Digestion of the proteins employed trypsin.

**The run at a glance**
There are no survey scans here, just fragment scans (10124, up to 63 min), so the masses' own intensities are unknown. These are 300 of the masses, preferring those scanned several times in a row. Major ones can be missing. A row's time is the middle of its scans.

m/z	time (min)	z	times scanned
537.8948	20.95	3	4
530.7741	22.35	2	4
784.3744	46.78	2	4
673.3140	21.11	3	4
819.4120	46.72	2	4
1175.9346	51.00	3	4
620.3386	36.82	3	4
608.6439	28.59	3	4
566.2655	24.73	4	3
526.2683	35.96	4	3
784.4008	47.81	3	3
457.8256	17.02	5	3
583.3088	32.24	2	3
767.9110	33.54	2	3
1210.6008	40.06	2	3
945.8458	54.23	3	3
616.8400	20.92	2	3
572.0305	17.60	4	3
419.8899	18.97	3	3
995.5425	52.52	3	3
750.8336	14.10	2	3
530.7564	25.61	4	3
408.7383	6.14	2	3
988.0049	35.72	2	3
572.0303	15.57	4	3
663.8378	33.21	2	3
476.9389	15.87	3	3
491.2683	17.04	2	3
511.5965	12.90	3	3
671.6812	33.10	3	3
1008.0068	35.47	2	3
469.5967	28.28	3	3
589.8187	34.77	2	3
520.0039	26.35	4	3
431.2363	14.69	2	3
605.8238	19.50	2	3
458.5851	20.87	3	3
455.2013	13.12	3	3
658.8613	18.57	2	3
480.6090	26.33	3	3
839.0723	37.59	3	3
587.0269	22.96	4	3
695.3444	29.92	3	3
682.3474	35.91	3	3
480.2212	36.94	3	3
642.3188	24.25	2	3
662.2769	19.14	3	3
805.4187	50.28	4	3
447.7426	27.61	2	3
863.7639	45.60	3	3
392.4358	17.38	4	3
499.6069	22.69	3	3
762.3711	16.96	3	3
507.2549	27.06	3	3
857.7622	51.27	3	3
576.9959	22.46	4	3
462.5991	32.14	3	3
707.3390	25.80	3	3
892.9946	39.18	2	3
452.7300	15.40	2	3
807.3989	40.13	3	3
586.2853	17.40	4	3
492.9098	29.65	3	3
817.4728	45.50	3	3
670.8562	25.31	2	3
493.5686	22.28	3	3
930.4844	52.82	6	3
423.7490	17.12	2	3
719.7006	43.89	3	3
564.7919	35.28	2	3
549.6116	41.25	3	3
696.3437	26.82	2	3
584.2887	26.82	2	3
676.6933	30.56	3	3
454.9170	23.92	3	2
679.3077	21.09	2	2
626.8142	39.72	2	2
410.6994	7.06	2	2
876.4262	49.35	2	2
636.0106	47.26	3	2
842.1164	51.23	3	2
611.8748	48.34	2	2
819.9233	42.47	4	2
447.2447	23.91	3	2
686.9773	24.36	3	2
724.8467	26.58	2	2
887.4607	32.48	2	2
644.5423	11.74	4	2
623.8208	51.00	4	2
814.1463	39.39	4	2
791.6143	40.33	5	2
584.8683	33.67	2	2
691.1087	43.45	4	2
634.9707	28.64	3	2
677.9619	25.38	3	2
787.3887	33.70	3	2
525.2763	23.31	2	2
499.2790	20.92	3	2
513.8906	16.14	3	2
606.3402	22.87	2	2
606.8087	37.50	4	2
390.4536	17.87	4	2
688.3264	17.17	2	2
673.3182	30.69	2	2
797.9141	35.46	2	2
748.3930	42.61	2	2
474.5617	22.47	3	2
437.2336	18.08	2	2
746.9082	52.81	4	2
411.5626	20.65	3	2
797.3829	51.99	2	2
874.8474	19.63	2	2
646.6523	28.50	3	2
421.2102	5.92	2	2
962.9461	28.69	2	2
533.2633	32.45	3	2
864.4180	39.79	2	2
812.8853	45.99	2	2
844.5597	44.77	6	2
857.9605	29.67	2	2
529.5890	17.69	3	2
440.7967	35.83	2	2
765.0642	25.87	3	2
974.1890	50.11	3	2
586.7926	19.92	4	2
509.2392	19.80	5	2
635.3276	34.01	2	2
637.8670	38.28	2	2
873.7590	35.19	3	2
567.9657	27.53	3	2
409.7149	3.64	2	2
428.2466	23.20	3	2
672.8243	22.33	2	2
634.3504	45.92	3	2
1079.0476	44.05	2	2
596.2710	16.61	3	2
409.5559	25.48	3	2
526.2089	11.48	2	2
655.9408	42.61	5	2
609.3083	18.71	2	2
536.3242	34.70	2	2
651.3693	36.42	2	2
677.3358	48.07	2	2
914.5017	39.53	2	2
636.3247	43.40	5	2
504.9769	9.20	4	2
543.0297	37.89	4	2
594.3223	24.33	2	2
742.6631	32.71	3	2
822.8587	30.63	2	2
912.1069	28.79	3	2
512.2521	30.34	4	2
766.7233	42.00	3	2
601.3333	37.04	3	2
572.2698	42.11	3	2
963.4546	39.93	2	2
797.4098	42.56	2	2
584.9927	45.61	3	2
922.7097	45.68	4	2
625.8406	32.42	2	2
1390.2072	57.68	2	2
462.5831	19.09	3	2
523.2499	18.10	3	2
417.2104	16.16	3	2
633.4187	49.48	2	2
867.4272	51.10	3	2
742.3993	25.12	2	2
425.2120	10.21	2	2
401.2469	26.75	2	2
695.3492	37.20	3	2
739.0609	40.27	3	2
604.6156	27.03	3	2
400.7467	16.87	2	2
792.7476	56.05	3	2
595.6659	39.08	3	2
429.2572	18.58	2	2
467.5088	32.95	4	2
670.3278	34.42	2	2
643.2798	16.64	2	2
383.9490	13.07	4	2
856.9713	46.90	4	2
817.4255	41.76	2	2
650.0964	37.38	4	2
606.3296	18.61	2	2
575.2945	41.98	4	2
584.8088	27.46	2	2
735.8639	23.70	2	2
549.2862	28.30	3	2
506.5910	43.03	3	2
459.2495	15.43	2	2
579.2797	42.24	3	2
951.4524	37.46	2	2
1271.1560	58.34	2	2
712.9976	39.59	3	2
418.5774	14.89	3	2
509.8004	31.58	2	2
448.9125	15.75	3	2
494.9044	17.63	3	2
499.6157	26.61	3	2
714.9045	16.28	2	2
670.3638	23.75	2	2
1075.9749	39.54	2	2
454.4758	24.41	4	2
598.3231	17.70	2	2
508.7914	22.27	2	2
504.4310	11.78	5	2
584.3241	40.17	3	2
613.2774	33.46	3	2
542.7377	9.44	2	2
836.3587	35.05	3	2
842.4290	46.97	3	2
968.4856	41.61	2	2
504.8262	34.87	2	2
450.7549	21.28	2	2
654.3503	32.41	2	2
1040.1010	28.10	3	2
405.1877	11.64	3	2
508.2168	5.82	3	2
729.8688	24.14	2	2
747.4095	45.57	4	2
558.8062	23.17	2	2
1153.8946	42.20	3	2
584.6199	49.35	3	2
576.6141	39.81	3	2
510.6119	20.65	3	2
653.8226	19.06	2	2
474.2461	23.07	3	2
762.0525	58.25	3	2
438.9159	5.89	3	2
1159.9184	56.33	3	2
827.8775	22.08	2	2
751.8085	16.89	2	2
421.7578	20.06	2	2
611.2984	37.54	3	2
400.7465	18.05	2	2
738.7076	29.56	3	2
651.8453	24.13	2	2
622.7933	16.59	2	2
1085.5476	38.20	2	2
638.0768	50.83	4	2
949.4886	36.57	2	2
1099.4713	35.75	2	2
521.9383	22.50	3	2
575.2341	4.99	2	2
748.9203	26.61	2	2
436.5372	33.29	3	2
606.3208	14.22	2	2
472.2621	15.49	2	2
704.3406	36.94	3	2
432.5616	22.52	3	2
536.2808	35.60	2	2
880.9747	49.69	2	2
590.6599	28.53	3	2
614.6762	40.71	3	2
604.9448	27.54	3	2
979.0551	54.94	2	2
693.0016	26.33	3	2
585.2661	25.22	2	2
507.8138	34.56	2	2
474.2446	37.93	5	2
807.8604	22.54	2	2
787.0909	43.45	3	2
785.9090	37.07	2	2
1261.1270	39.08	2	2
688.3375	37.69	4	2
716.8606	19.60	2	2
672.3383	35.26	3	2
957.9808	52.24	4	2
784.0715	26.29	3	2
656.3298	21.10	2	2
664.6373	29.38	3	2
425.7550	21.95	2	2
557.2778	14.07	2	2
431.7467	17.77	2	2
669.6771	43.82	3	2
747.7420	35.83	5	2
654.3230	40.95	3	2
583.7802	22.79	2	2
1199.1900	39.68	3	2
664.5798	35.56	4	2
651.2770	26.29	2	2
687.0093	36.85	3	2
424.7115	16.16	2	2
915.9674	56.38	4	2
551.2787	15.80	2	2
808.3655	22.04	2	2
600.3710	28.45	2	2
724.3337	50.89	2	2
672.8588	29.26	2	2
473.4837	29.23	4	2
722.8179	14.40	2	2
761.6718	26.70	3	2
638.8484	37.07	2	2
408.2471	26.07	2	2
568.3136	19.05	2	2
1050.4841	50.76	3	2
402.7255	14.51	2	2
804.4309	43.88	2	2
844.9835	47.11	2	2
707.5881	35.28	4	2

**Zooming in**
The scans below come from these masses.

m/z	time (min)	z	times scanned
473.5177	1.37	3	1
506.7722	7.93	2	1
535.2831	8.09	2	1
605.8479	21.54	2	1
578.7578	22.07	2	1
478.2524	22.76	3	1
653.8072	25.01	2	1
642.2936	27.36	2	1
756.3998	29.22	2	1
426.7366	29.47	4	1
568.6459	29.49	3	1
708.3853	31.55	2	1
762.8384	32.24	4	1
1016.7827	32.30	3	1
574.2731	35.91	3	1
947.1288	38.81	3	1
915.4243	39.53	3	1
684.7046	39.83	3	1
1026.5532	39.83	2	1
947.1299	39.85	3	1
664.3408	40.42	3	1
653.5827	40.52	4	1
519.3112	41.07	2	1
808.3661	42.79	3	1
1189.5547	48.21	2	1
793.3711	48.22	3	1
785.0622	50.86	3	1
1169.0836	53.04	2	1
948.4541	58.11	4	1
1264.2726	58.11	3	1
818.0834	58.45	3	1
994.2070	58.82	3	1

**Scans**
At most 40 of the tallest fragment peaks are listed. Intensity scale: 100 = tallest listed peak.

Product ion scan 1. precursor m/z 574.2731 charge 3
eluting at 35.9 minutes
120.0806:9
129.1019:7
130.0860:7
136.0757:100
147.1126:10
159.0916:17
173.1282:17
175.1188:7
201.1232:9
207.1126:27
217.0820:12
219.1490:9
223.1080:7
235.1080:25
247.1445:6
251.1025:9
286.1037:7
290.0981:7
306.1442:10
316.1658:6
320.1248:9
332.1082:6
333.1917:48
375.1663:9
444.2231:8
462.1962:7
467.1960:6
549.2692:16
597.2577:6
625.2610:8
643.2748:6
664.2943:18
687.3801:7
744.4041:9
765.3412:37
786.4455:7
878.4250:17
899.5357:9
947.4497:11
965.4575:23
Peak assignments: none
What it could be: not identified

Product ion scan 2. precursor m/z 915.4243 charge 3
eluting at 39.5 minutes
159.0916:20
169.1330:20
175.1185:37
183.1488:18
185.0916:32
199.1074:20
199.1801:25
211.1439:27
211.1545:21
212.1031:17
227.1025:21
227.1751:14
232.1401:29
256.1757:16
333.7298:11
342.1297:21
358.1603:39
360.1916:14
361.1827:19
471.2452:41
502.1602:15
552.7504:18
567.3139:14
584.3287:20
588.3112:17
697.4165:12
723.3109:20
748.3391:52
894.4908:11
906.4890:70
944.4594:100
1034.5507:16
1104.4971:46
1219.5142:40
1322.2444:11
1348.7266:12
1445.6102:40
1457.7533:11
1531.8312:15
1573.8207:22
Peak assignments:
175.12 → y1
199.11 → PE-CO internal
199.18 → a2
212.10 → NP internal
227.10 → PE internal
227.18 → b2
232.14 → y2
342.13 → PED internal
358.16 → LDE internal
361.18 → y3
471.25 → b4
502.16 → PEDC(+57.02) internal
552.75 → y9²⁺
584.33 → b5
588.31 → y5
697.42 → b6
723.31 → y12²⁺
748.34 → y6
944.46 → y8
1104.50 → y9
1219.51 → y10
1445.61 → y12
What it could be:
* ILDELLQTC(+57.02)VNPEDC(+57.02)PVC(+57.02)QVEGR	99%

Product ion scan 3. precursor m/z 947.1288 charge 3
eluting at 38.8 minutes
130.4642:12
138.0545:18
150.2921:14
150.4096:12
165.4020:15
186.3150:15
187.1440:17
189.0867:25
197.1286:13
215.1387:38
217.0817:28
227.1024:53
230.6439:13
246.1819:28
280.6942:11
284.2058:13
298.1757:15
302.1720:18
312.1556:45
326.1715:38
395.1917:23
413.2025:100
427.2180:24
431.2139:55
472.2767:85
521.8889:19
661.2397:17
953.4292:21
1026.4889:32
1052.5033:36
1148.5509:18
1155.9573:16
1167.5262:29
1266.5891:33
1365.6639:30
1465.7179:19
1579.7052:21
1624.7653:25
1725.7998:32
Peak assignments:
187.14 → TL-CO internal
189.09 → a2
197.13 → TL-H2O internal
215.14 → TL internal
217.08 → b2
227.10 → PE internal
246.18 → y2
302.17 → a3
312.16 → b3-H2O
326.17 → PEV internal
413.20 → b4-H2O
427.22 → TPEV internal
431.21 → b4
472.28 → y4
953.43 → y8
1052.50 → y9
1148.55 → y21²⁺
1167.53 → y10
1266.59 → y11
1365.66 → y12
1624.77 → y14
1725.80 → y15
What it could be:
* DTLTISGTPEVTC(+57.02)VVVDVGH(+57.02)DDPEVK	20%
* DTLTISGTPEVTC(+57.02)VVVDVGHDD(+57.02)PEVK	10%
* DTLTISGTPEVTC(+57.02)VVVDVGHD(+57.02)DPEVK	10%
Same sequence; the site is what is uncertain.

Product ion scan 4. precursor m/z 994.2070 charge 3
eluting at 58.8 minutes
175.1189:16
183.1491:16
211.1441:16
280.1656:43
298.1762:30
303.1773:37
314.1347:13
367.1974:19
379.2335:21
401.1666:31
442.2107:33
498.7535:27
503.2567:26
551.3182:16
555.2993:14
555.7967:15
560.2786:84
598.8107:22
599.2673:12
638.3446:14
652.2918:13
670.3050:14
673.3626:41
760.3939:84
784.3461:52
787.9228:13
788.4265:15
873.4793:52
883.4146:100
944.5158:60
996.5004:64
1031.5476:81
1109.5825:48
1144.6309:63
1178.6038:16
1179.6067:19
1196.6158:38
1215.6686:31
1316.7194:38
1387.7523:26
Peak assignments:
175.12 → y1
303.18 → y2
555.30 → y10²⁺
555.80 → y10²⁺ M+1
598.81 → y11²⁺
1109.58 → y10
1178.60 → y11-H2O
1179.61 → y11-H2O M+1
1196.62 → y11
What it could be:
* KWQLLTGSLASTSPSLLSGQGPWAPLQR with an M+1 precursor	60%

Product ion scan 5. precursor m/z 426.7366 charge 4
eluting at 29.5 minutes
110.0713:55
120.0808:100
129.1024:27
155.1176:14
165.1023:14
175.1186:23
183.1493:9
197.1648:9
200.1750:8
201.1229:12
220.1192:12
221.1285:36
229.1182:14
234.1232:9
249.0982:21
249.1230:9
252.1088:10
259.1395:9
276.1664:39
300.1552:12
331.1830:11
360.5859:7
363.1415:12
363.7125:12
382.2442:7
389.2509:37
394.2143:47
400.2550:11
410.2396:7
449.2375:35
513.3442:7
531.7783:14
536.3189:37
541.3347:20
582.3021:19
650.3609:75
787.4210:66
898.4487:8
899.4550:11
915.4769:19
Peak assignments:
110.07 → H immonium
120.08 → F immonium
175.12 → y1
200.18 → a2
201.12 → VE-CO internal
221.13 → TF-CO internal
229.12 → VE internal
249.12 → TF internal
252.11 → HN internal
259.14 → y2-NH3
276.17 → y2
300.16 → VEA internal
389.25 → y3
394.21 → y6²⁺
410.24 → b4-H2O
449.24 → y7-H2O²⁺
531.78 → y8²⁺
536.32 → y4
541.33 → b5
582.30 → y9²⁺
650.36 → y5
787.42 → y6
898.45 → y7-NH3
915.48 → y7
What it could be:
* KVEALTFQHNFLTR	99%

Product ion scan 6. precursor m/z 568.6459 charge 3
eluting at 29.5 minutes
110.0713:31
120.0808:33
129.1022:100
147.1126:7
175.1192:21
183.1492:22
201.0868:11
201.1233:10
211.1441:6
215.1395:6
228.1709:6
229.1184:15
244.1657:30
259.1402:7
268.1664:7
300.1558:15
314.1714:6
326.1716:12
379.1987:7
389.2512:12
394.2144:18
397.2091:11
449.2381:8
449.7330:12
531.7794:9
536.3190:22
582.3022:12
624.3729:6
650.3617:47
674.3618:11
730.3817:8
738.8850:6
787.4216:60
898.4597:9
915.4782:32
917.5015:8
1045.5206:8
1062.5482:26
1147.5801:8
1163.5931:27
The same neutral mass as scan 5, at another charge and at about the same time. Recurring here: scan 5's y3, y4, y5, y6, y6²⁺, y7, y8²⁺ and y9²⁺.
Peak assignments:
110.07 → H immonium
120.08 → F immonium
175.12 → y1
201.09 → EA internal
201.12 → VE-CO internal
211.14 → b2-NH3
215.14 → LT internal
228.17 → b2
229.12 → VE internal
259.14 → y2-NH3
300.16 → VEA internal
314.17 → EAL internal
389.25 → y3
394.21 → y6²⁺
449.24 → y7-H2O²⁺
449.73 → y7-NH3²⁺
531.78 → y8²⁺
536.32 → y4
582.30 → y9²⁺
624.37 → b6-H2O
650.36 → y5
674.36 → y11²⁺
738.89 → y12²⁺
787.42 → y6
898.46 → y7-NH3
915.48 → y7
917.50 → b8
1045.52 → y8-NH3
1062.55 → y8
1163.59 → y9
What it could be:
* KVEALTFQHNFLTR	99%

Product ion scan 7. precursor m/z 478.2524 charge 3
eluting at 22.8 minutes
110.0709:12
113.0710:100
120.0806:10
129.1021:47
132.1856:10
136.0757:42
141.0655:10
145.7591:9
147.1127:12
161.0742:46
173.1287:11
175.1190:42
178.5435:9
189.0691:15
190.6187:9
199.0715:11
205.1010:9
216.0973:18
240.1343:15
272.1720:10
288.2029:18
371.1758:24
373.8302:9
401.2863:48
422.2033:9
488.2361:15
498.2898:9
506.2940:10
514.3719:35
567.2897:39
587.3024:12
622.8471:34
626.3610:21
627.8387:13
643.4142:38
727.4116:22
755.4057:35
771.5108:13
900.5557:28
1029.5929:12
Peak assignments:
161.07 → a2
175.12 → y1
189.07 → b2
288.20 → y2
401.29 → y3
506.29 → y8-H2O²⁺
514.37 → y4
622.85 → y10²⁺
643.41 → y5
771.51 → y6
900.56 → y7
1029.59 → y8
What it could be:
* GMTNEEKEILIR	99%

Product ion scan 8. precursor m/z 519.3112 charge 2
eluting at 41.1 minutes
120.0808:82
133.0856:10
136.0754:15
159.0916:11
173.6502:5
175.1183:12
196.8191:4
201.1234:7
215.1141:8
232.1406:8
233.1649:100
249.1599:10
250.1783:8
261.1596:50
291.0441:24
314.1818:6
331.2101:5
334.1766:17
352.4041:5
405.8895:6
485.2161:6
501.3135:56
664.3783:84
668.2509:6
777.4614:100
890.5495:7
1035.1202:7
Peak assignments:
120.08 → F immonium
136.08 → Y immonium
175.12 → y1
215.11 → y2-NH3
232.14 → y2
233.16 → a2
261.16 → b2
314.18 → y3-NH3
331.21 → y3
334.18 → LYG internal
501.31 → y5
664.38 → y6
777.46 → y7
890.55 → y8
What it could be:
* FLLYGLVGR	99%

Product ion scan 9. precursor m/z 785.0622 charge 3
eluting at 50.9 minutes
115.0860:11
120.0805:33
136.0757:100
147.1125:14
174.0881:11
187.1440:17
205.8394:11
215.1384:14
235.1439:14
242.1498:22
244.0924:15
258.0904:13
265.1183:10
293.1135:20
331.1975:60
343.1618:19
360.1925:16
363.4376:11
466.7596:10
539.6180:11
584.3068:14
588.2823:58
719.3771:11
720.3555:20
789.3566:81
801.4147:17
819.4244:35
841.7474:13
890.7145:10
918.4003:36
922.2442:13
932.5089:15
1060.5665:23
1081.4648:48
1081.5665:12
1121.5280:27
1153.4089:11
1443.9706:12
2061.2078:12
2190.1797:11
Peak assignments:
136.08 → Y immonium
147.11 → y1
187.14 → a2
215.14 → b2
242.15 → LQ internal
244.09 → DQ internal
258.09 → PC(+57.02) internal
265.12 → TY internal
293.11 → YE internal
331.20 → y3
343.16 → VDQ internal
360.19 → b3-H2O
588.28 → y5
720.36 → b6
789.36 → y8
801.41 → b7-H2O
819.42 → b7
918.40 → y9
932.51 → b8
1060.57 → b9
1081.46 → y10
What it could be:
* LTYVDQVLQLVYEGGSPC(+57.02)PSK	99%

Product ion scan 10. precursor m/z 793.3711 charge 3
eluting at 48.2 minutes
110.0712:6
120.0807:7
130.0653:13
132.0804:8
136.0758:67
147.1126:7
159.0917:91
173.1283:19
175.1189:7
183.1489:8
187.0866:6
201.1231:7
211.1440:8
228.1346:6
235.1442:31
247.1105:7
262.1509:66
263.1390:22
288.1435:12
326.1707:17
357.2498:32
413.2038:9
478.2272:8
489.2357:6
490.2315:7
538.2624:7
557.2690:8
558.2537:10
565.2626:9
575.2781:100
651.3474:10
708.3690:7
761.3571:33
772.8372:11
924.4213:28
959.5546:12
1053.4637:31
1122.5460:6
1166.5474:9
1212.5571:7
Peak assignments:
136.08 → Y immonium
159.09 → W immonium
175.12 → y1
183.15 → PL-CO internal
211.14 → PL internal
235.14 → a2
262.15 → y2
263.14 → b2
288.14 → y5²⁺
326.17 → PLD internal
413.20 → PLDS internal
478.23 → y4
489.24 → YPLD internal
557.27 → y5-H2O
558.25 → y5-NH3
575.28 → y5
761.36 → y6
924.42 → y7
1053.46 → y8
1166.55 → y9
1212.56 → b10
What it could be:
* YVYPLDSSTWIEYWPTDSR	99%

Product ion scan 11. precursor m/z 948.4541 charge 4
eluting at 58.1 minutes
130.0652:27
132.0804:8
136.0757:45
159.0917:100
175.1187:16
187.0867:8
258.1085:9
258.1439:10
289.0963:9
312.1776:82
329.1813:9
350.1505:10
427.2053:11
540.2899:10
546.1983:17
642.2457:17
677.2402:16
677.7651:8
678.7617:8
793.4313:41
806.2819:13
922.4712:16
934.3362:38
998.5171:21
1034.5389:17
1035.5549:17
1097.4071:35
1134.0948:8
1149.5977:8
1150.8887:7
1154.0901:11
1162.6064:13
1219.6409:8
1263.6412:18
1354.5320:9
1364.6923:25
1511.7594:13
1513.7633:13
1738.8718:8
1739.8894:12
Peak assignments:
136.08 → Y immonium
159.09 → W immonium
175.12 → y1
258.11 → QE internal
258.14 → IGS internal
289.10 → b2
312.18 → y2
329.18 → AIGS internal
350.15 → YW internal
427.21 → y3
540.29 → y4
546.20 → b4
677.24 → b5
793.43 → y7
806.28 → b6
922.47 → y8
934.34 → b7
998.52 → y18²⁺
1035.55 → y9
1097.41 → b8
1134.09 → y21²⁺
1149.60 → y10
1154.09 → y22-NH3²⁺
1162.61 → y22²⁺
1263.64 → y11
1354.53 → b10
1364.69 → y12
1511.76 → y13
1738.87 → y15
1739.89 → y15 M+1
What it could be:
* C(+57.02)QQEMEQYWAIGSLASGINLFTNNLEGPVLDHR	99%

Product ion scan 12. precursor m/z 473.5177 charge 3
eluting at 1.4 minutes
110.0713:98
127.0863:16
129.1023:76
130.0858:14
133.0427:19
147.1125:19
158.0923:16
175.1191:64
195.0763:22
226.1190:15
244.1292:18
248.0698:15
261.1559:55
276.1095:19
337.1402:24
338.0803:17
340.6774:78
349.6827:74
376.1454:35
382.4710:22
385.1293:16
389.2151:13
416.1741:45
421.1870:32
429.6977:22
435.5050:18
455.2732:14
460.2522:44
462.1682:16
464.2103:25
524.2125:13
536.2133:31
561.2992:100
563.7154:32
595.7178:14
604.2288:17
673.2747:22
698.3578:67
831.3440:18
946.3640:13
Peak assignments:
110.07 → H immonium
129.10 → y1-H2O
130.09 → y1-NH3
133.04 → C(cam) immonium
147.11 → y1
195.08 → b2-NH3
244.13 → y2-NH3
261.16 → y2
337.14 → y5²⁺
416.17 → y7²⁺
421.19 → y3
435.51 → y11³⁺
524.21 → y9²⁺
536.21 → y4
595.72 → y10-NH3²⁺
604.23 → y10²⁺
673.27 → y5
831.34 → y7
946.36 → y8
What it could be:
* NPC(+57.02)TDGTHDC(+57.02)NK	99%

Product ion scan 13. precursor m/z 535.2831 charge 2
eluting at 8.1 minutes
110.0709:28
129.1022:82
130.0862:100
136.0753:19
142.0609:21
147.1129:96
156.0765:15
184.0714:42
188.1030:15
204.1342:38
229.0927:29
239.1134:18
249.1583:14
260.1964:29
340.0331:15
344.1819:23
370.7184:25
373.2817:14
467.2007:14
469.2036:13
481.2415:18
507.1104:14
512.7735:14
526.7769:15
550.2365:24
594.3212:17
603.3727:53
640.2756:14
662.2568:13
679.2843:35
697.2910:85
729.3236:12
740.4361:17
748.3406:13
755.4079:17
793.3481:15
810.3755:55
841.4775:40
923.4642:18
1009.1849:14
Peak assignments:
110.07 → H immonium
129.10 → y1-H2O
130.09 → y1-NH3
147.11 → y1
229.09 → b2
239.11 → TH internal
260.20 → y2
344.18 → TEI internal
370.72 → y6²⁺
373.28 → y3
467.20 → b4
469.20 → THTE internal
481.24 → HTEI internal
526.78 → parent-NH3²⁺
550.24 → b5-H2O
603.37 → y5
679.28 → b6-H2O
697.29 → b6
740.44 → y6
793.35 → b7-NH3
810.38 → b7
841.48 → y7
923.46 → b8
What it could be:
* (+57.02)-GNTHTEILK	70%

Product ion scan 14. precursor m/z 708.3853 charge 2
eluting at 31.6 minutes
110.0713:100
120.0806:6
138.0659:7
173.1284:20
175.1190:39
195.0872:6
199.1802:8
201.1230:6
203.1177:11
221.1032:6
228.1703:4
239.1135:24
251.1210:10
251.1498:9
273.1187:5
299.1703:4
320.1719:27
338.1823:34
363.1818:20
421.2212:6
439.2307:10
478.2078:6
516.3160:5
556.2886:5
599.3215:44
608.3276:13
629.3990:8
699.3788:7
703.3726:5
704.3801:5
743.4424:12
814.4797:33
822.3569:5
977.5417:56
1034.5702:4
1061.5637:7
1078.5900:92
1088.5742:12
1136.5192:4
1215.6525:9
Peak assignments:
110.07 → H immonium
173.13 → a2
175.12 → y1
201.12 → b2
221.10 → HT-H2O internal
239.11 → HT internal
251.15 → LH internal
273.12 → y2-NH3
299.17 → ANI internal
320.17 → b3-H2O
338.18 → b3
421.22 → b4-H2O
439.23 → b4
516.32 → y4
599.32 → y10-H2O²⁺
608.33 → y10²⁺
629.40 → y5
699.38 → parent-H2O²⁺
743.44 → y6
814.48 → y7
977.54 → y8
1061.56 → y9-NH3
1078.59 → y9
1215.65 → y10
What it could be:
* SLHTYANILLDR	99%

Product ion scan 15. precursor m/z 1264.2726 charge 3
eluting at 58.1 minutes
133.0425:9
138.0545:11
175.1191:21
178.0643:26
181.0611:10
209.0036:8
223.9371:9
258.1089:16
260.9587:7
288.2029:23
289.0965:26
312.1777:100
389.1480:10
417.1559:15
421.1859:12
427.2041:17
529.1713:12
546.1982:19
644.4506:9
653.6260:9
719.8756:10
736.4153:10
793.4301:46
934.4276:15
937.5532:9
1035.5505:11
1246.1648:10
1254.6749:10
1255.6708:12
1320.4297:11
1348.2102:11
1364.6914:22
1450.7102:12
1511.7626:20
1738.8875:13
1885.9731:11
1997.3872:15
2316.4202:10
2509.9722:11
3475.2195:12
Same neutral mass as scan 11, at another charge and at about the same time. Shared peaks include that scan's y1, y2, y3, y7, y9, y12, y13 and y15.
Peak assignments:
133.04 → a1
175.12 → y1
258.11 → QE internal
289.10 → b2
312.18 → y2
389.15 → QEM internal
417.16 → b3
421.19 → YWA internal
427.20 → y3
529.17 → b4-NH3
546.20 → b4
736.42 → y6
793.43 → y7
1035.55 → y9
1254.67 → y24²⁺
1364.69 → y12
1511.76 → y13
1738.89 → y15
What it could be:
* C(+57.02)QQEMEQYWAIGSLASGINLFTNNLEGPVLDHR	90%

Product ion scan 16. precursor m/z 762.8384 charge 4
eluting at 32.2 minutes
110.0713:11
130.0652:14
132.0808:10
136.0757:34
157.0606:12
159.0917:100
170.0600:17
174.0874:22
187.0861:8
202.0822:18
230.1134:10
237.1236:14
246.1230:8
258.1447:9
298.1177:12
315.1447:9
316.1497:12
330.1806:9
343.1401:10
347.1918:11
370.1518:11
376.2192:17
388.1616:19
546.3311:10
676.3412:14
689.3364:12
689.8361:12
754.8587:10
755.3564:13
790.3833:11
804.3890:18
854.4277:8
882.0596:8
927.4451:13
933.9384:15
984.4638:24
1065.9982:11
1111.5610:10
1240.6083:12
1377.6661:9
Peak assignments:
110.07 → H immonium
136.08 → Y immonium
159.09 → W immonium
174.09 → a2
202.08 → b2
230.11 → TQ internal
258.14 → y2-NH3
315.14 → WQ internal
370.15 → b3-H2O
376.22 → y3
388.16 → b3
676.34 → y5
689.34 → y11²⁺
689.84 → y11²⁺ M+1
754.86 → y12²⁺
755.36 → y12²⁺ M+1
790.38 → y6
804.39 → y13²⁺
927.45 → y7
933.94 → y15²⁺
984.46 → y16²⁺
1066.00 → y17²⁺
1111.56 → y9
1240.61 → y10
1377.67 → y11
What it could be:
* NSWQEGDTYTC(+57.02)VVMHEALHNHYTQK	99%

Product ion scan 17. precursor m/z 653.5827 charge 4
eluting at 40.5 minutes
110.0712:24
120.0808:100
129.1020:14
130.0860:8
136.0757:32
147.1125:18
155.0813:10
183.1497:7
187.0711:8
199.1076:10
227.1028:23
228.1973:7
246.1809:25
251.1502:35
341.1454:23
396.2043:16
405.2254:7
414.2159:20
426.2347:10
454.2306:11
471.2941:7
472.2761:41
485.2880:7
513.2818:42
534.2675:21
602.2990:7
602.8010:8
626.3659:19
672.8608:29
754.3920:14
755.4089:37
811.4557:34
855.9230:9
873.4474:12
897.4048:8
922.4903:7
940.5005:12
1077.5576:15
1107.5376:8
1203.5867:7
Peak assignments:
110.07 → H immonium
120.08 → F immonium
129.10 → y1-H2O
130.09 → y1-NH3
136.08 → Y immonium
147.11 → y1
155.08 → PG internal
199.11 → EP-CO internal
227.10 → EP internal
246.18 → y2
251.15 → b2
396.20 → b3-H2O
405.23 → PGIH internal
414.22 → b3
472.28 → y4
485.29 → a4
513.28 → b4
534.27 → PGIHE internal
626.37 → b5
672.86 → y12²⁺
754.39 → y13²⁺
755.41 → b6
811.46 → y7
922.49 → y8-H2O
940.50 → y8
1077.56 → y9
What it could be:
* HLYVLEFSDYPGIHEPLEPEVK	99%

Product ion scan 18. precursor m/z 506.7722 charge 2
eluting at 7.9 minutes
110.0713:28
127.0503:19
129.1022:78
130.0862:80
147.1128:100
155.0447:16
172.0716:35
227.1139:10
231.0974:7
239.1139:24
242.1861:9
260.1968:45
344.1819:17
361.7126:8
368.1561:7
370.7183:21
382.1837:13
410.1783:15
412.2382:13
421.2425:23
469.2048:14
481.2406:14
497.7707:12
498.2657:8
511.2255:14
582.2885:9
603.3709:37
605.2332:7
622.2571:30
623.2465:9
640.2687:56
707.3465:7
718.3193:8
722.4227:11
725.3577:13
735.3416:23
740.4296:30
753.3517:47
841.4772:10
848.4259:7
Peak assignments:
110.07 → H immonium
129.10 → y1-H2O
130.09 → y1-NH3
147.11 → y1
155.04 → b2-NH3
172.07 → b2
231.10 → TE internal
239.11 → TH internal
242.19 → y2-H2O
260.20 → y2
344.18 → TEI internal
361.71 → y6-H2O²⁺
368.16 → HTE internal
370.72 → y6²⁺
382.18 → a4
410.18 → b4
412.24 → y7-H2O²⁺
421.24 → y7²⁺
469.20 → THTE internal
481.24 → HTEI internal
497.77 → parent-H2O²⁺
498.27 → parent-NH3²⁺
511.23 → b5
603.37 → y5
622.26 → b6-H2O
623.25 → b6-NH3
640.27 → b6
722.42 → y6-H2O
725.36 → a7
735.34 → b7-H2O
740.43 → y6
753.35 → b7
841.48 → y7
848.43 → b8-H2O
What it could be:
* GNTHTEILK	99%

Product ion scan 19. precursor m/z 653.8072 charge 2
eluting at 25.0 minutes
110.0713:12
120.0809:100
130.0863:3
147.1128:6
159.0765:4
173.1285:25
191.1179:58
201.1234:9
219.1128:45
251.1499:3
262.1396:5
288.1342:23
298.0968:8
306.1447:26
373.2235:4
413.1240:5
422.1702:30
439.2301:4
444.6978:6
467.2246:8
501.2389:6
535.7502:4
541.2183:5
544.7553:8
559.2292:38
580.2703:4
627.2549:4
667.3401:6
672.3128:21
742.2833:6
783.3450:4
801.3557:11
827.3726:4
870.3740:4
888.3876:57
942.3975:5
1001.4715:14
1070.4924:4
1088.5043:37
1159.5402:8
Peak assignments:
110.07 → H immonium
120.08 → F immonium
130.09 → y1-NH3
147.11 → y1
159.08 → AS internal
173.13 → SL-CO internal
191.12 → a2
201.12 → SL internal
219.11 → b2
251.15 → LH internal
262.14 → y2
288.13 → b3-H2O
298.10 → HC(+57.02) internal
306.14 → b3
413.12 → HC(+57.02)D internal
422.17 → y3
444.70 → y7²⁺
467.22 → SELH internal
501.24 → y8²⁺
535.75 → y9-H2O²⁺
541.22 → y4-H2O
544.76 → y9²⁺
559.23 → y4
580.27 → y10²⁺
672.31 → y5
783.35 → y6-H2O
801.36 → y6
870.37 → y7-H2O
888.39 → y7
1001.47 → y8
1070.49 → y9-H2O
1088.50 → y9
1159.54 → y10
What it could be:
* FASLSELHC(+57.02)DK	99%

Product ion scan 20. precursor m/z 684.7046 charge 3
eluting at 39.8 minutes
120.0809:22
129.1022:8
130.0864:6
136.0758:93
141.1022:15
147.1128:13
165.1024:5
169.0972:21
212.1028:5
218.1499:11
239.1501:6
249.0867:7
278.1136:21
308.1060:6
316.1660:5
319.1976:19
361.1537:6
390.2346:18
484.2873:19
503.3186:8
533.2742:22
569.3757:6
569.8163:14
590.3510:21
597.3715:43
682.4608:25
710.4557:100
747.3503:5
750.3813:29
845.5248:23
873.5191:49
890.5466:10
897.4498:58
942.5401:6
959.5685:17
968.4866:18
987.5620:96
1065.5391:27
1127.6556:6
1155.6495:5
Peak assignments:
120.08 → b2-NH3²⁺
129.10 → y1-H2O
130.09 → y1-NH3
136.08 → Y immonium
141.10 → PA-CO internal
147.11 → y1
169.10 → PA internal
212.10 → NP internal
218.15 → y2
239.15 → b2-NH3
278.11 → YN internal
308.11 → FC(+57.02) internal
316.17 → PAF internal
319.20 → y3
361.15 → C(+57.02)SL internal
390.23 → y4
484.29 → b4
503.32 → y5
533.27 → y10²⁺
569.38 → a5
569.82 → b10-NH3²⁺
590.35 → y6
597.37 → b5
682.46 → a6
710.46 → b6
750.38 → y7
845.52 → a7
873.52 → b7
897.45 → y8
959.57 → a8
968.49 → y9
987.56 → b8
1065.54 → y10
1127.66 → a10
1155.65 → b10
What it could be:
* VRVELLYNPAFC(+57.02)SLATAK	99%

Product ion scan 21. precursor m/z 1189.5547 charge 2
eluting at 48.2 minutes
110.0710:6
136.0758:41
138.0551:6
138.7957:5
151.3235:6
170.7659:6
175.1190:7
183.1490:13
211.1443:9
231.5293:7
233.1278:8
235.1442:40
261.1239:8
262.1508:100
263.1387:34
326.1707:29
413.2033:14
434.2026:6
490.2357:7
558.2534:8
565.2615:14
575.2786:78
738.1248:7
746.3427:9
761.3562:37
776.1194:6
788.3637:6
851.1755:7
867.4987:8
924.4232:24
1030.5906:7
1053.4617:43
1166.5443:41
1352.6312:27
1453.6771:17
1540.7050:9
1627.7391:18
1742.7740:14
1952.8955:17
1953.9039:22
Same neutral mass as scan 10, in a different charge state and at about the same time. The peaks in common include that scan's b2, y1, y2, y5, y6, y7, y8 and y9.
Peak assignments:
136.08 → Y immonium
175.12 → y1
183.15 → PL-CO internal
211.14 → PL internal
233.13 → YP-CO internal
235.14 → a2
261.12 → YP internal
262.15 → y2
263.14 → b2
326.17 → PLD internal
413.20 → PLDS internal
558.25 → y5-NH3
575.28 → y5
761.36 → y6
924.42 → y7
1053.46 → y8
1166.54 → y9
1352.63 → y10
1453.68 → y11
1540.71 → y12
1627.74 → y13
1742.77 → y14
1952.90 → y16
1953.90 → y16 M+1
What it could be:
* YVYPLDSSTWIEYWPTDSR	99%

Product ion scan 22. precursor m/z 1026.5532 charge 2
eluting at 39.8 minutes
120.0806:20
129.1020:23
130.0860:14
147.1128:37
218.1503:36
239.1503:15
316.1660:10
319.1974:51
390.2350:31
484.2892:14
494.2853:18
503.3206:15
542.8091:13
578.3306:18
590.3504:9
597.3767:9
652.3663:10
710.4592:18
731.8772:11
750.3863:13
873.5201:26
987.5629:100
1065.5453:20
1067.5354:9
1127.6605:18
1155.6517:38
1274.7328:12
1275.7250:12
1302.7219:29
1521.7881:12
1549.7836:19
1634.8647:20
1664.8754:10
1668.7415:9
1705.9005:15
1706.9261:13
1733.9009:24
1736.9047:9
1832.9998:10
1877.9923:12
The same neutral mass as scan 20, at another charge and at about the same time. The peaks in common include scan 20's y1, y2, y3, y4, y5, y6, y7 and y10.
Peak assignments:
120.08 → F immonium
129.10 → y1-H2O
130.09 → y1-NH3
147.11 → y1
218.15 → y2
239.15 → b2-NH3
316.17 → PAF internal
319.20 → y3
390.24 → y4
484.29 → b4
503.32 → y5
542.81 → b9²⁺
578.33 → b10²⁺
590.35 → y6
597.38 → b5
710.46 → b6
731.88 → b12²⁺
750.39 → y7
873.52 → b7
987.56 → b8
1065.55 → y10
1127.66 → a10
1155.65 → b10
1274.73 → a11
1275.73 → a11 M+1
1302.72 → b11
1521.79 → a13
1549.78 → b13
1705.90 → a15
1733.90 → b15
What it could be:
* VRVELLYNPAFC(+57.02)SLATAK	99%

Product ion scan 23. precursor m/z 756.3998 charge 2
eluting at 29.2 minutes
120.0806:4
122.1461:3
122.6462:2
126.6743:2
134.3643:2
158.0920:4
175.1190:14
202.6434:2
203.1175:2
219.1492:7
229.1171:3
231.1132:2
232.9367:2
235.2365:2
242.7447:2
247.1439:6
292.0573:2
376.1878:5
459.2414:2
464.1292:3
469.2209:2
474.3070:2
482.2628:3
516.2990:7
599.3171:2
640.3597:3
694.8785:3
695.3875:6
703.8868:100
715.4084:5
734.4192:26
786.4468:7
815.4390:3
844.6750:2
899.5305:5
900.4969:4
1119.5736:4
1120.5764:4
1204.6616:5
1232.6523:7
Peak assignments: none
What it could be: unidentified

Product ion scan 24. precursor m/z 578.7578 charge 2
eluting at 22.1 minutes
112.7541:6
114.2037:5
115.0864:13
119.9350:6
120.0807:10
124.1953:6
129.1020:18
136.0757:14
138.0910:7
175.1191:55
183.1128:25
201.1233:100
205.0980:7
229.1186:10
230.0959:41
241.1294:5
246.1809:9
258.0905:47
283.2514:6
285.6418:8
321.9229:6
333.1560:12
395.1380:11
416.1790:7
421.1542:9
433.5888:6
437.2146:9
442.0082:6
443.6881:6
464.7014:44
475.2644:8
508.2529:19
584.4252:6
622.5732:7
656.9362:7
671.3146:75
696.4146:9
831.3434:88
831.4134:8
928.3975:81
Peak assignments:
120.08 → F immonium
136.08 → Y immonium
175.12 → y1
201.12 → a2
229.12 → b2
230.10 → PC(+57.02)-CO internal
258.09 → PC(+57.02) internal
395.14 → C(+57.02)YA internal
416.18 → y6²⁺
421.15 → PC(+57.02)Y internal
437.21 → y3
464.70 → y7²⁺
508.25 → y4
671.31 → y5
831.34 → y6
928.40 → y7
What it could be:
* EVPC(+57.02)YAFDR	99%

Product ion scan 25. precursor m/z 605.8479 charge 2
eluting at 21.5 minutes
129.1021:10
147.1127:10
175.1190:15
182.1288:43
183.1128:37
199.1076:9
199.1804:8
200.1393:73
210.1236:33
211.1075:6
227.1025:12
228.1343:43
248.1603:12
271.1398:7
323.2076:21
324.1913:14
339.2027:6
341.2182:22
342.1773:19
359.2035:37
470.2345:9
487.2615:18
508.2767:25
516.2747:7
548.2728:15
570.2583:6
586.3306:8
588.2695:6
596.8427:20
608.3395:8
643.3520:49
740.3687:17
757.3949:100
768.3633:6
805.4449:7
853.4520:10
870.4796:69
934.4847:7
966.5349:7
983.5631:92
Peak assignments:
175.12 → y1
200.14 → a2
210.12 → b2-H2O
211.11 → b2-NH3
228.13 → b2
271.14 → NGV internal
323.21 → b3-H2O
324.19 → b3-NH3
341.22 → b3
342.18 → y3-NH3
359.20 → y3
470.23 → y4-NH3
487.26 → y4
586.33 → y5
596.84 → parent-H2O²⁺
608.34 → b6-NH3
643.35 → y6
740.37 → y7-NH3
757.39 → y7
853.45 → y8-NH3
870.48 → y8
966.53 → y9-NH3
983.56 → y9
What it could be:
* QVLLNGVQPSR	99%

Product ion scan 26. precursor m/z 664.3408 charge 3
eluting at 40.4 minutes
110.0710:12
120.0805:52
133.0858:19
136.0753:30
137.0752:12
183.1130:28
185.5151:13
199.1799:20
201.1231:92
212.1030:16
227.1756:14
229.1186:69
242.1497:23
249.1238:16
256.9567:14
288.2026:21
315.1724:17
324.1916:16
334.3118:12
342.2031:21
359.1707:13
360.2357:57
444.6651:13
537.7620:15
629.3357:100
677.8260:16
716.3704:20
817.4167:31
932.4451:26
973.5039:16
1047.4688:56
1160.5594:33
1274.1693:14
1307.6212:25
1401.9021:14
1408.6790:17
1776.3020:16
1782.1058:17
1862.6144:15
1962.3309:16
Peak assignments:
120.08 → F immonium
199.18 → LL-CO internal
201.12 → a2
227.18 → LL internal
229.12 → b2
242.15 → LQ internal
249.12 → TF internal
315.17 → y5²⁺
324.19 → b3-H2O
342.20 → b3
360.24 → y2
629.34 → y5
716.37 → y6
817.42 → y7
932.45 → y8
1047.47 → y9
1160.56 → y10
1307.62 → y11
1408.68 → y12
What it could be:
* EVLLQTFLDDTSPGDK(+57.02)R	70%

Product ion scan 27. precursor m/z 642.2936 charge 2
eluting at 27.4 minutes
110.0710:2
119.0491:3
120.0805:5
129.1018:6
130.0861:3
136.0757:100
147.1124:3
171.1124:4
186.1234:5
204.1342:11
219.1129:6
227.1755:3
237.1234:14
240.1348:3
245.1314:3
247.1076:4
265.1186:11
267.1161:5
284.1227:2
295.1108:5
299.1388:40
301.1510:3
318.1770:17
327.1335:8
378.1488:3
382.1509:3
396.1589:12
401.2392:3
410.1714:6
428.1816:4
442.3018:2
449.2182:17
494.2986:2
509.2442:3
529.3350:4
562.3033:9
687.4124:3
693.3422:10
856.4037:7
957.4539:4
Peak assignments:
136.08 → Y immonium
186.12 → y1-H2O
204.13 → y1
237.12 → YT-CO internal
245.13 → MI internal
247.11 → YT-H2O internal
265.12 → YT internal
267.12 → YM-CO internal
295.11 → YM internal
299.14 → a2
301.15 → y2-NH3
318.18 → y2
327.13 → b2
378.15 → TYM-H2O internal
396.16 → TYM internal
410.17 → b3-H2O
428.18 → b3
449.22 → y3
509.24 → TYMI internal
562.30 → y4
693.34 → y5
856.40 → y6
957.45 → y7
What it could be:
* YYTYMIMNK(+57.02)	60%

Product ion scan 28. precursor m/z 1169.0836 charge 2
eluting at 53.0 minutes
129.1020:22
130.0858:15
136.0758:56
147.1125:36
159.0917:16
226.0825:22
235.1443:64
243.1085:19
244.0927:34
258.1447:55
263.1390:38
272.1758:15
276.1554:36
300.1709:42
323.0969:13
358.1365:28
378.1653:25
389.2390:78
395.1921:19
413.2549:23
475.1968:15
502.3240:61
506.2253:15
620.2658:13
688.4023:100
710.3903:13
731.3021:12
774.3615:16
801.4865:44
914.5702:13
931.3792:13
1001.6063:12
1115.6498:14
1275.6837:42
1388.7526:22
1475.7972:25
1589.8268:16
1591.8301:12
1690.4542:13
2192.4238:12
Peak assignments:
129.10 → y1-H2O
130.09 → y1-NH3
136.08 → Y immonium
147.11 → y1
159.09 → W immonium
235.14 → a2
243.11 → QN internal
244.09 → DQ internal
258.14 → y2-H2O
263.14 → b2
272.18 → LW-CO internal
276.16 → y2
300.17 → LW internal
358.14 → DQN internal
378.17 → b3
389.24 → y3
413.25 → LLW internal
475.20 → NSIC(+57.02) internal
502.32 → y4
506.23 → b4
620.27 → b5
688.40 → y5
731.30 → b6-NH3
801.49 → y6
914.57 → y7
931.38 → b8-H2O
1001.61 → y8
1115.65 → y9
1275.68 → y10
1388.75 → y11
1475.80 → y12
1589.83 → y13
What it could be:
* YVDQNQNSIC(+57.02)NSLLWLIEK	50%
* YVDQNQNSIC(+57.02)NSLLWLLEK	50%
The I/L forms fit the peaks equally well.

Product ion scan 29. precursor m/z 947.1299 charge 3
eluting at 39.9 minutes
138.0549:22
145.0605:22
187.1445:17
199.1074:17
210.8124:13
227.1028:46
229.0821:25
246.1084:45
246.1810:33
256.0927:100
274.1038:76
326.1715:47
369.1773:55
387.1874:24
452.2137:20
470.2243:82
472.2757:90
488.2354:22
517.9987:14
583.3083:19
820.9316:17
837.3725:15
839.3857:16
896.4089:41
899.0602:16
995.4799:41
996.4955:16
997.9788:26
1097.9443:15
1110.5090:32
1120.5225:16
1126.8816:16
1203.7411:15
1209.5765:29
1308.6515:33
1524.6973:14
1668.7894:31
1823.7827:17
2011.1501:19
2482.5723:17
Peak assignments:
145.06 → a1
199.11 → TP internal
227.10 → PE internal
246.11 → a2
246.18 → y2
256.09 → b2-H2O
274.10 → b2
326.17 → PEV internal
369.18 → b3-H2O
387.19 → b3
470.22 → b4-H2O
472.28 → y4
488.24 → b4
583.31 → b5-H2O
839.39 → y7
896.41 → y8
995.48 → y9
1110.51 → y10
1209.58 → y11
1308.65 → y12
1668.79 → y15
What it could be:
* (+57.02)-DTLTISGTPEVTC(+57.02)VVVDVGHDDPEVK	35%

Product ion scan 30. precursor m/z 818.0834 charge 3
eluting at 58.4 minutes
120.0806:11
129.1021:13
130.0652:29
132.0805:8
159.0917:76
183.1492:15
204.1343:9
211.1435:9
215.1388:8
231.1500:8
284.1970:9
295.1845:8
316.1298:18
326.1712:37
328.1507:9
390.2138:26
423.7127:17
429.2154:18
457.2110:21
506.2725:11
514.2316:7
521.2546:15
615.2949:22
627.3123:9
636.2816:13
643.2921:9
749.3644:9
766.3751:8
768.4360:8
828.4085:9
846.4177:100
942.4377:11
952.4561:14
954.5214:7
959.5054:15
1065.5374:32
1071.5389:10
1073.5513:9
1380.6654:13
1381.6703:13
Peak assignments:
120.08 → F immonium
129.10 → y1-H2O
159.09 → W immonium
183.15 → IP-CO internal
204.13 → y2
211.14 → IP internal
316.13 → WE internal
326.17 → PLD internal
328.15 → PET internal
390.21 → y3
423.71 → y7²⁺
429.22 → IWE internal
457.21 → PLDM internal
514.23 → PETW internal
521.25 → y4
615.29 → WIWE internal
627.31 → PETWI internal
636.28 → y5
643.29 → PLDMW internal
749.36 → y6
766.38 → b6
828.41 → y7-H2O
846.42 → y7
952.46 → b7
959.51 → y8
1065.54 → b8
1380.67 → b10
1381.67 → b10 M+1
What it could be:
* KYFPETWIWELIPLDMWGK	99%

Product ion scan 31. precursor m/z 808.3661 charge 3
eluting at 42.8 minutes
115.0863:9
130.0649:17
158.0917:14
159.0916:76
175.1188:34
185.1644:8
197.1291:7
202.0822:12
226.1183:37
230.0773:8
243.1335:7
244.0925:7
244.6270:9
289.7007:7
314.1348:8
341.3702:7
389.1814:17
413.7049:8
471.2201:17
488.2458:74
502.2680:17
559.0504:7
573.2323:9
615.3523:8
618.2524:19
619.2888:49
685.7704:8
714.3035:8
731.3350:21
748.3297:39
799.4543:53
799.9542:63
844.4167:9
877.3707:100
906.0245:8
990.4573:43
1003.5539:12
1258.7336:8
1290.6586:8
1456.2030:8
Peak assignments:
158.09 → y1-NH3
159.09 → W immonium
175.12 → y1
202.08 → a2
226.12 → PQ internal
230.08 → b2
243.13 → IE internal
244.63 → y4²⁺
314.13 → PSE internal
389.18 → PQY internal
471.22 → y4-NH3
488.25 → y4
502.27 → PQYL internal
615.35 → PQYLL internal
618.25 → b5
619.29 → y5
714.30 → b6-NH3
731.34 → b6
748.33 → y6
844.42 → b7
877.37 → y7
990.46 → y8
What it could be:
* (+57.02)-GDPQYLLDSNSWIEEMPSER	40%
* GD(+57.02)PQYLLDSNSWIEEMPSER	30%
Same sequence; the site is what is uncertain.

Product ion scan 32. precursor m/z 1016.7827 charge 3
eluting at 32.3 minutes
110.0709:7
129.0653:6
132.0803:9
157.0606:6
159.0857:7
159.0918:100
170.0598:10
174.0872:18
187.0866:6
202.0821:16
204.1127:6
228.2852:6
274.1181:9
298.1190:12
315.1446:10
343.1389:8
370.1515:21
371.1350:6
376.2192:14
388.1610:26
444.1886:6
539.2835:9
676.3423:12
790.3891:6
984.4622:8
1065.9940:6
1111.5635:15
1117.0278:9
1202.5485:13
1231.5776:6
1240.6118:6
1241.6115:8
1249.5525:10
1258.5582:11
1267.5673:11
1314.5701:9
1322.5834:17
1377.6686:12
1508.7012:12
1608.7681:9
Same neutral mass as scan 16, at another charge and at about the same time. The peaks in common include that scan's y3, y5, y6, y9, y10, y11, y16²⁺ and y17²⁺.
Peak assignments:
110.07 → H immonium
159.09 → W immonium
174.09 → a2
202.08 → b2
274.12 → SW internal
315.14 → WQ internal
370.15 → b3-H2O
371.14 → b3-NH3
376.22 → y3
388.16 → b3
444.19 → WQE internal
539.28 → y4
676.34 → y5
790.39 → y6
984.46 → y16²⁺
1065.99 → y17²⁺
1111.56 → y9
1202.55 → y20²⁺
1240.61 → y10
1241.61 → y10 M+1
1258.56 → y21-NH3²⁺
1322.58 → y22-NH3²⁺
1377.67 → y11
1508.70 → y12
What it could be:
* NSWQEGDTYTC(+57.02)VVMHEALHNHYTQK	99%

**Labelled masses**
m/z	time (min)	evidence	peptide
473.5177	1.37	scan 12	NPC(+57.02)TDGTHDC(+57.02)NK
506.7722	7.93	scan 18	GNTHTEILK
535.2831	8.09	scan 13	(+57.02)-GNTHTEILK (uncertain)
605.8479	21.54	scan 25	QVLLNGVQPSR
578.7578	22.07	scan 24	EVPC(+57.02)YAFDR
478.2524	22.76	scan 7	GMTNEEKEILIR
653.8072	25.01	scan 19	FASLSELHC(+57.02)DK
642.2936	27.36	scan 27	YYTYMIMNK(+57.02) (uncertain)
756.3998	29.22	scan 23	unlabelled
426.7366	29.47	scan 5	KVEALTFQHNFLTR
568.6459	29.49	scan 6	KVEALTFQHNFLTR
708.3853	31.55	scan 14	SLHTYANILLDR
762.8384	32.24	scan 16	NSWQEGDTYTC(+57.02)VVMHEALHNHYTQK
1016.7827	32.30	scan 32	NSWQEGDTYTC(+57.02)VVMHEALHNHYTQK
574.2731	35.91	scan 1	unlabelled
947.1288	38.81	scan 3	DTLTISGTPEVTC(+57.02)VVVDVGH(+57.02)DDPEVK (only a guess)
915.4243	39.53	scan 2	ILDELLQTC(+57.02)VNPEDC(+57.02)PVC(+57.02)QVEGR
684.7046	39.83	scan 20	VRVELLYNPAFC(+57.02)SLATAK
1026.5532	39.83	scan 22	VRVELLYNPAFC(+57.02)SLATAK
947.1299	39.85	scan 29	(+57.02)-DTLTISGTPEVTC(+57.02)VVVDVGHDDPEVK (only a guess)
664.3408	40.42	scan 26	EVLLQTFLDDTSPGDK(+57.02)R (uncertain)
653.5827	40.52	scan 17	HLYVLEFSDYPGIHEPLEPEVK
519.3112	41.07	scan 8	FLLYGLVGR
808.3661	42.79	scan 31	(+57.02)-GDPQYLLDSNSWIEEMPSER (only a guess)
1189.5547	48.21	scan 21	YVYPLDSSTWIEYWPTDSR
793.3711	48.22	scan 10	YVYPLDSSTWIEYWPTDSR
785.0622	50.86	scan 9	LTYVDQVLQLVYEGGSPC(+57.02)PSK
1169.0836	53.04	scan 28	YVDQNQNSIC(+57.02)NSLLWLIEK (I or L uncertain)
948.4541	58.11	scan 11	C(+57.02)QQEMEQYWAIGSLASGINLFTNNLEGPVLDHR
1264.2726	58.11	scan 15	C(+57.02)QQEMEQYWAIGSLASGINLFTNNLEGPVLDHR
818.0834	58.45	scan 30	KYFPETWIWELIPLDMWGK
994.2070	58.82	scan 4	KWQLLTGSLASTSPSLLSGQGPWAPLQR with an M+1 precursor (uncertain)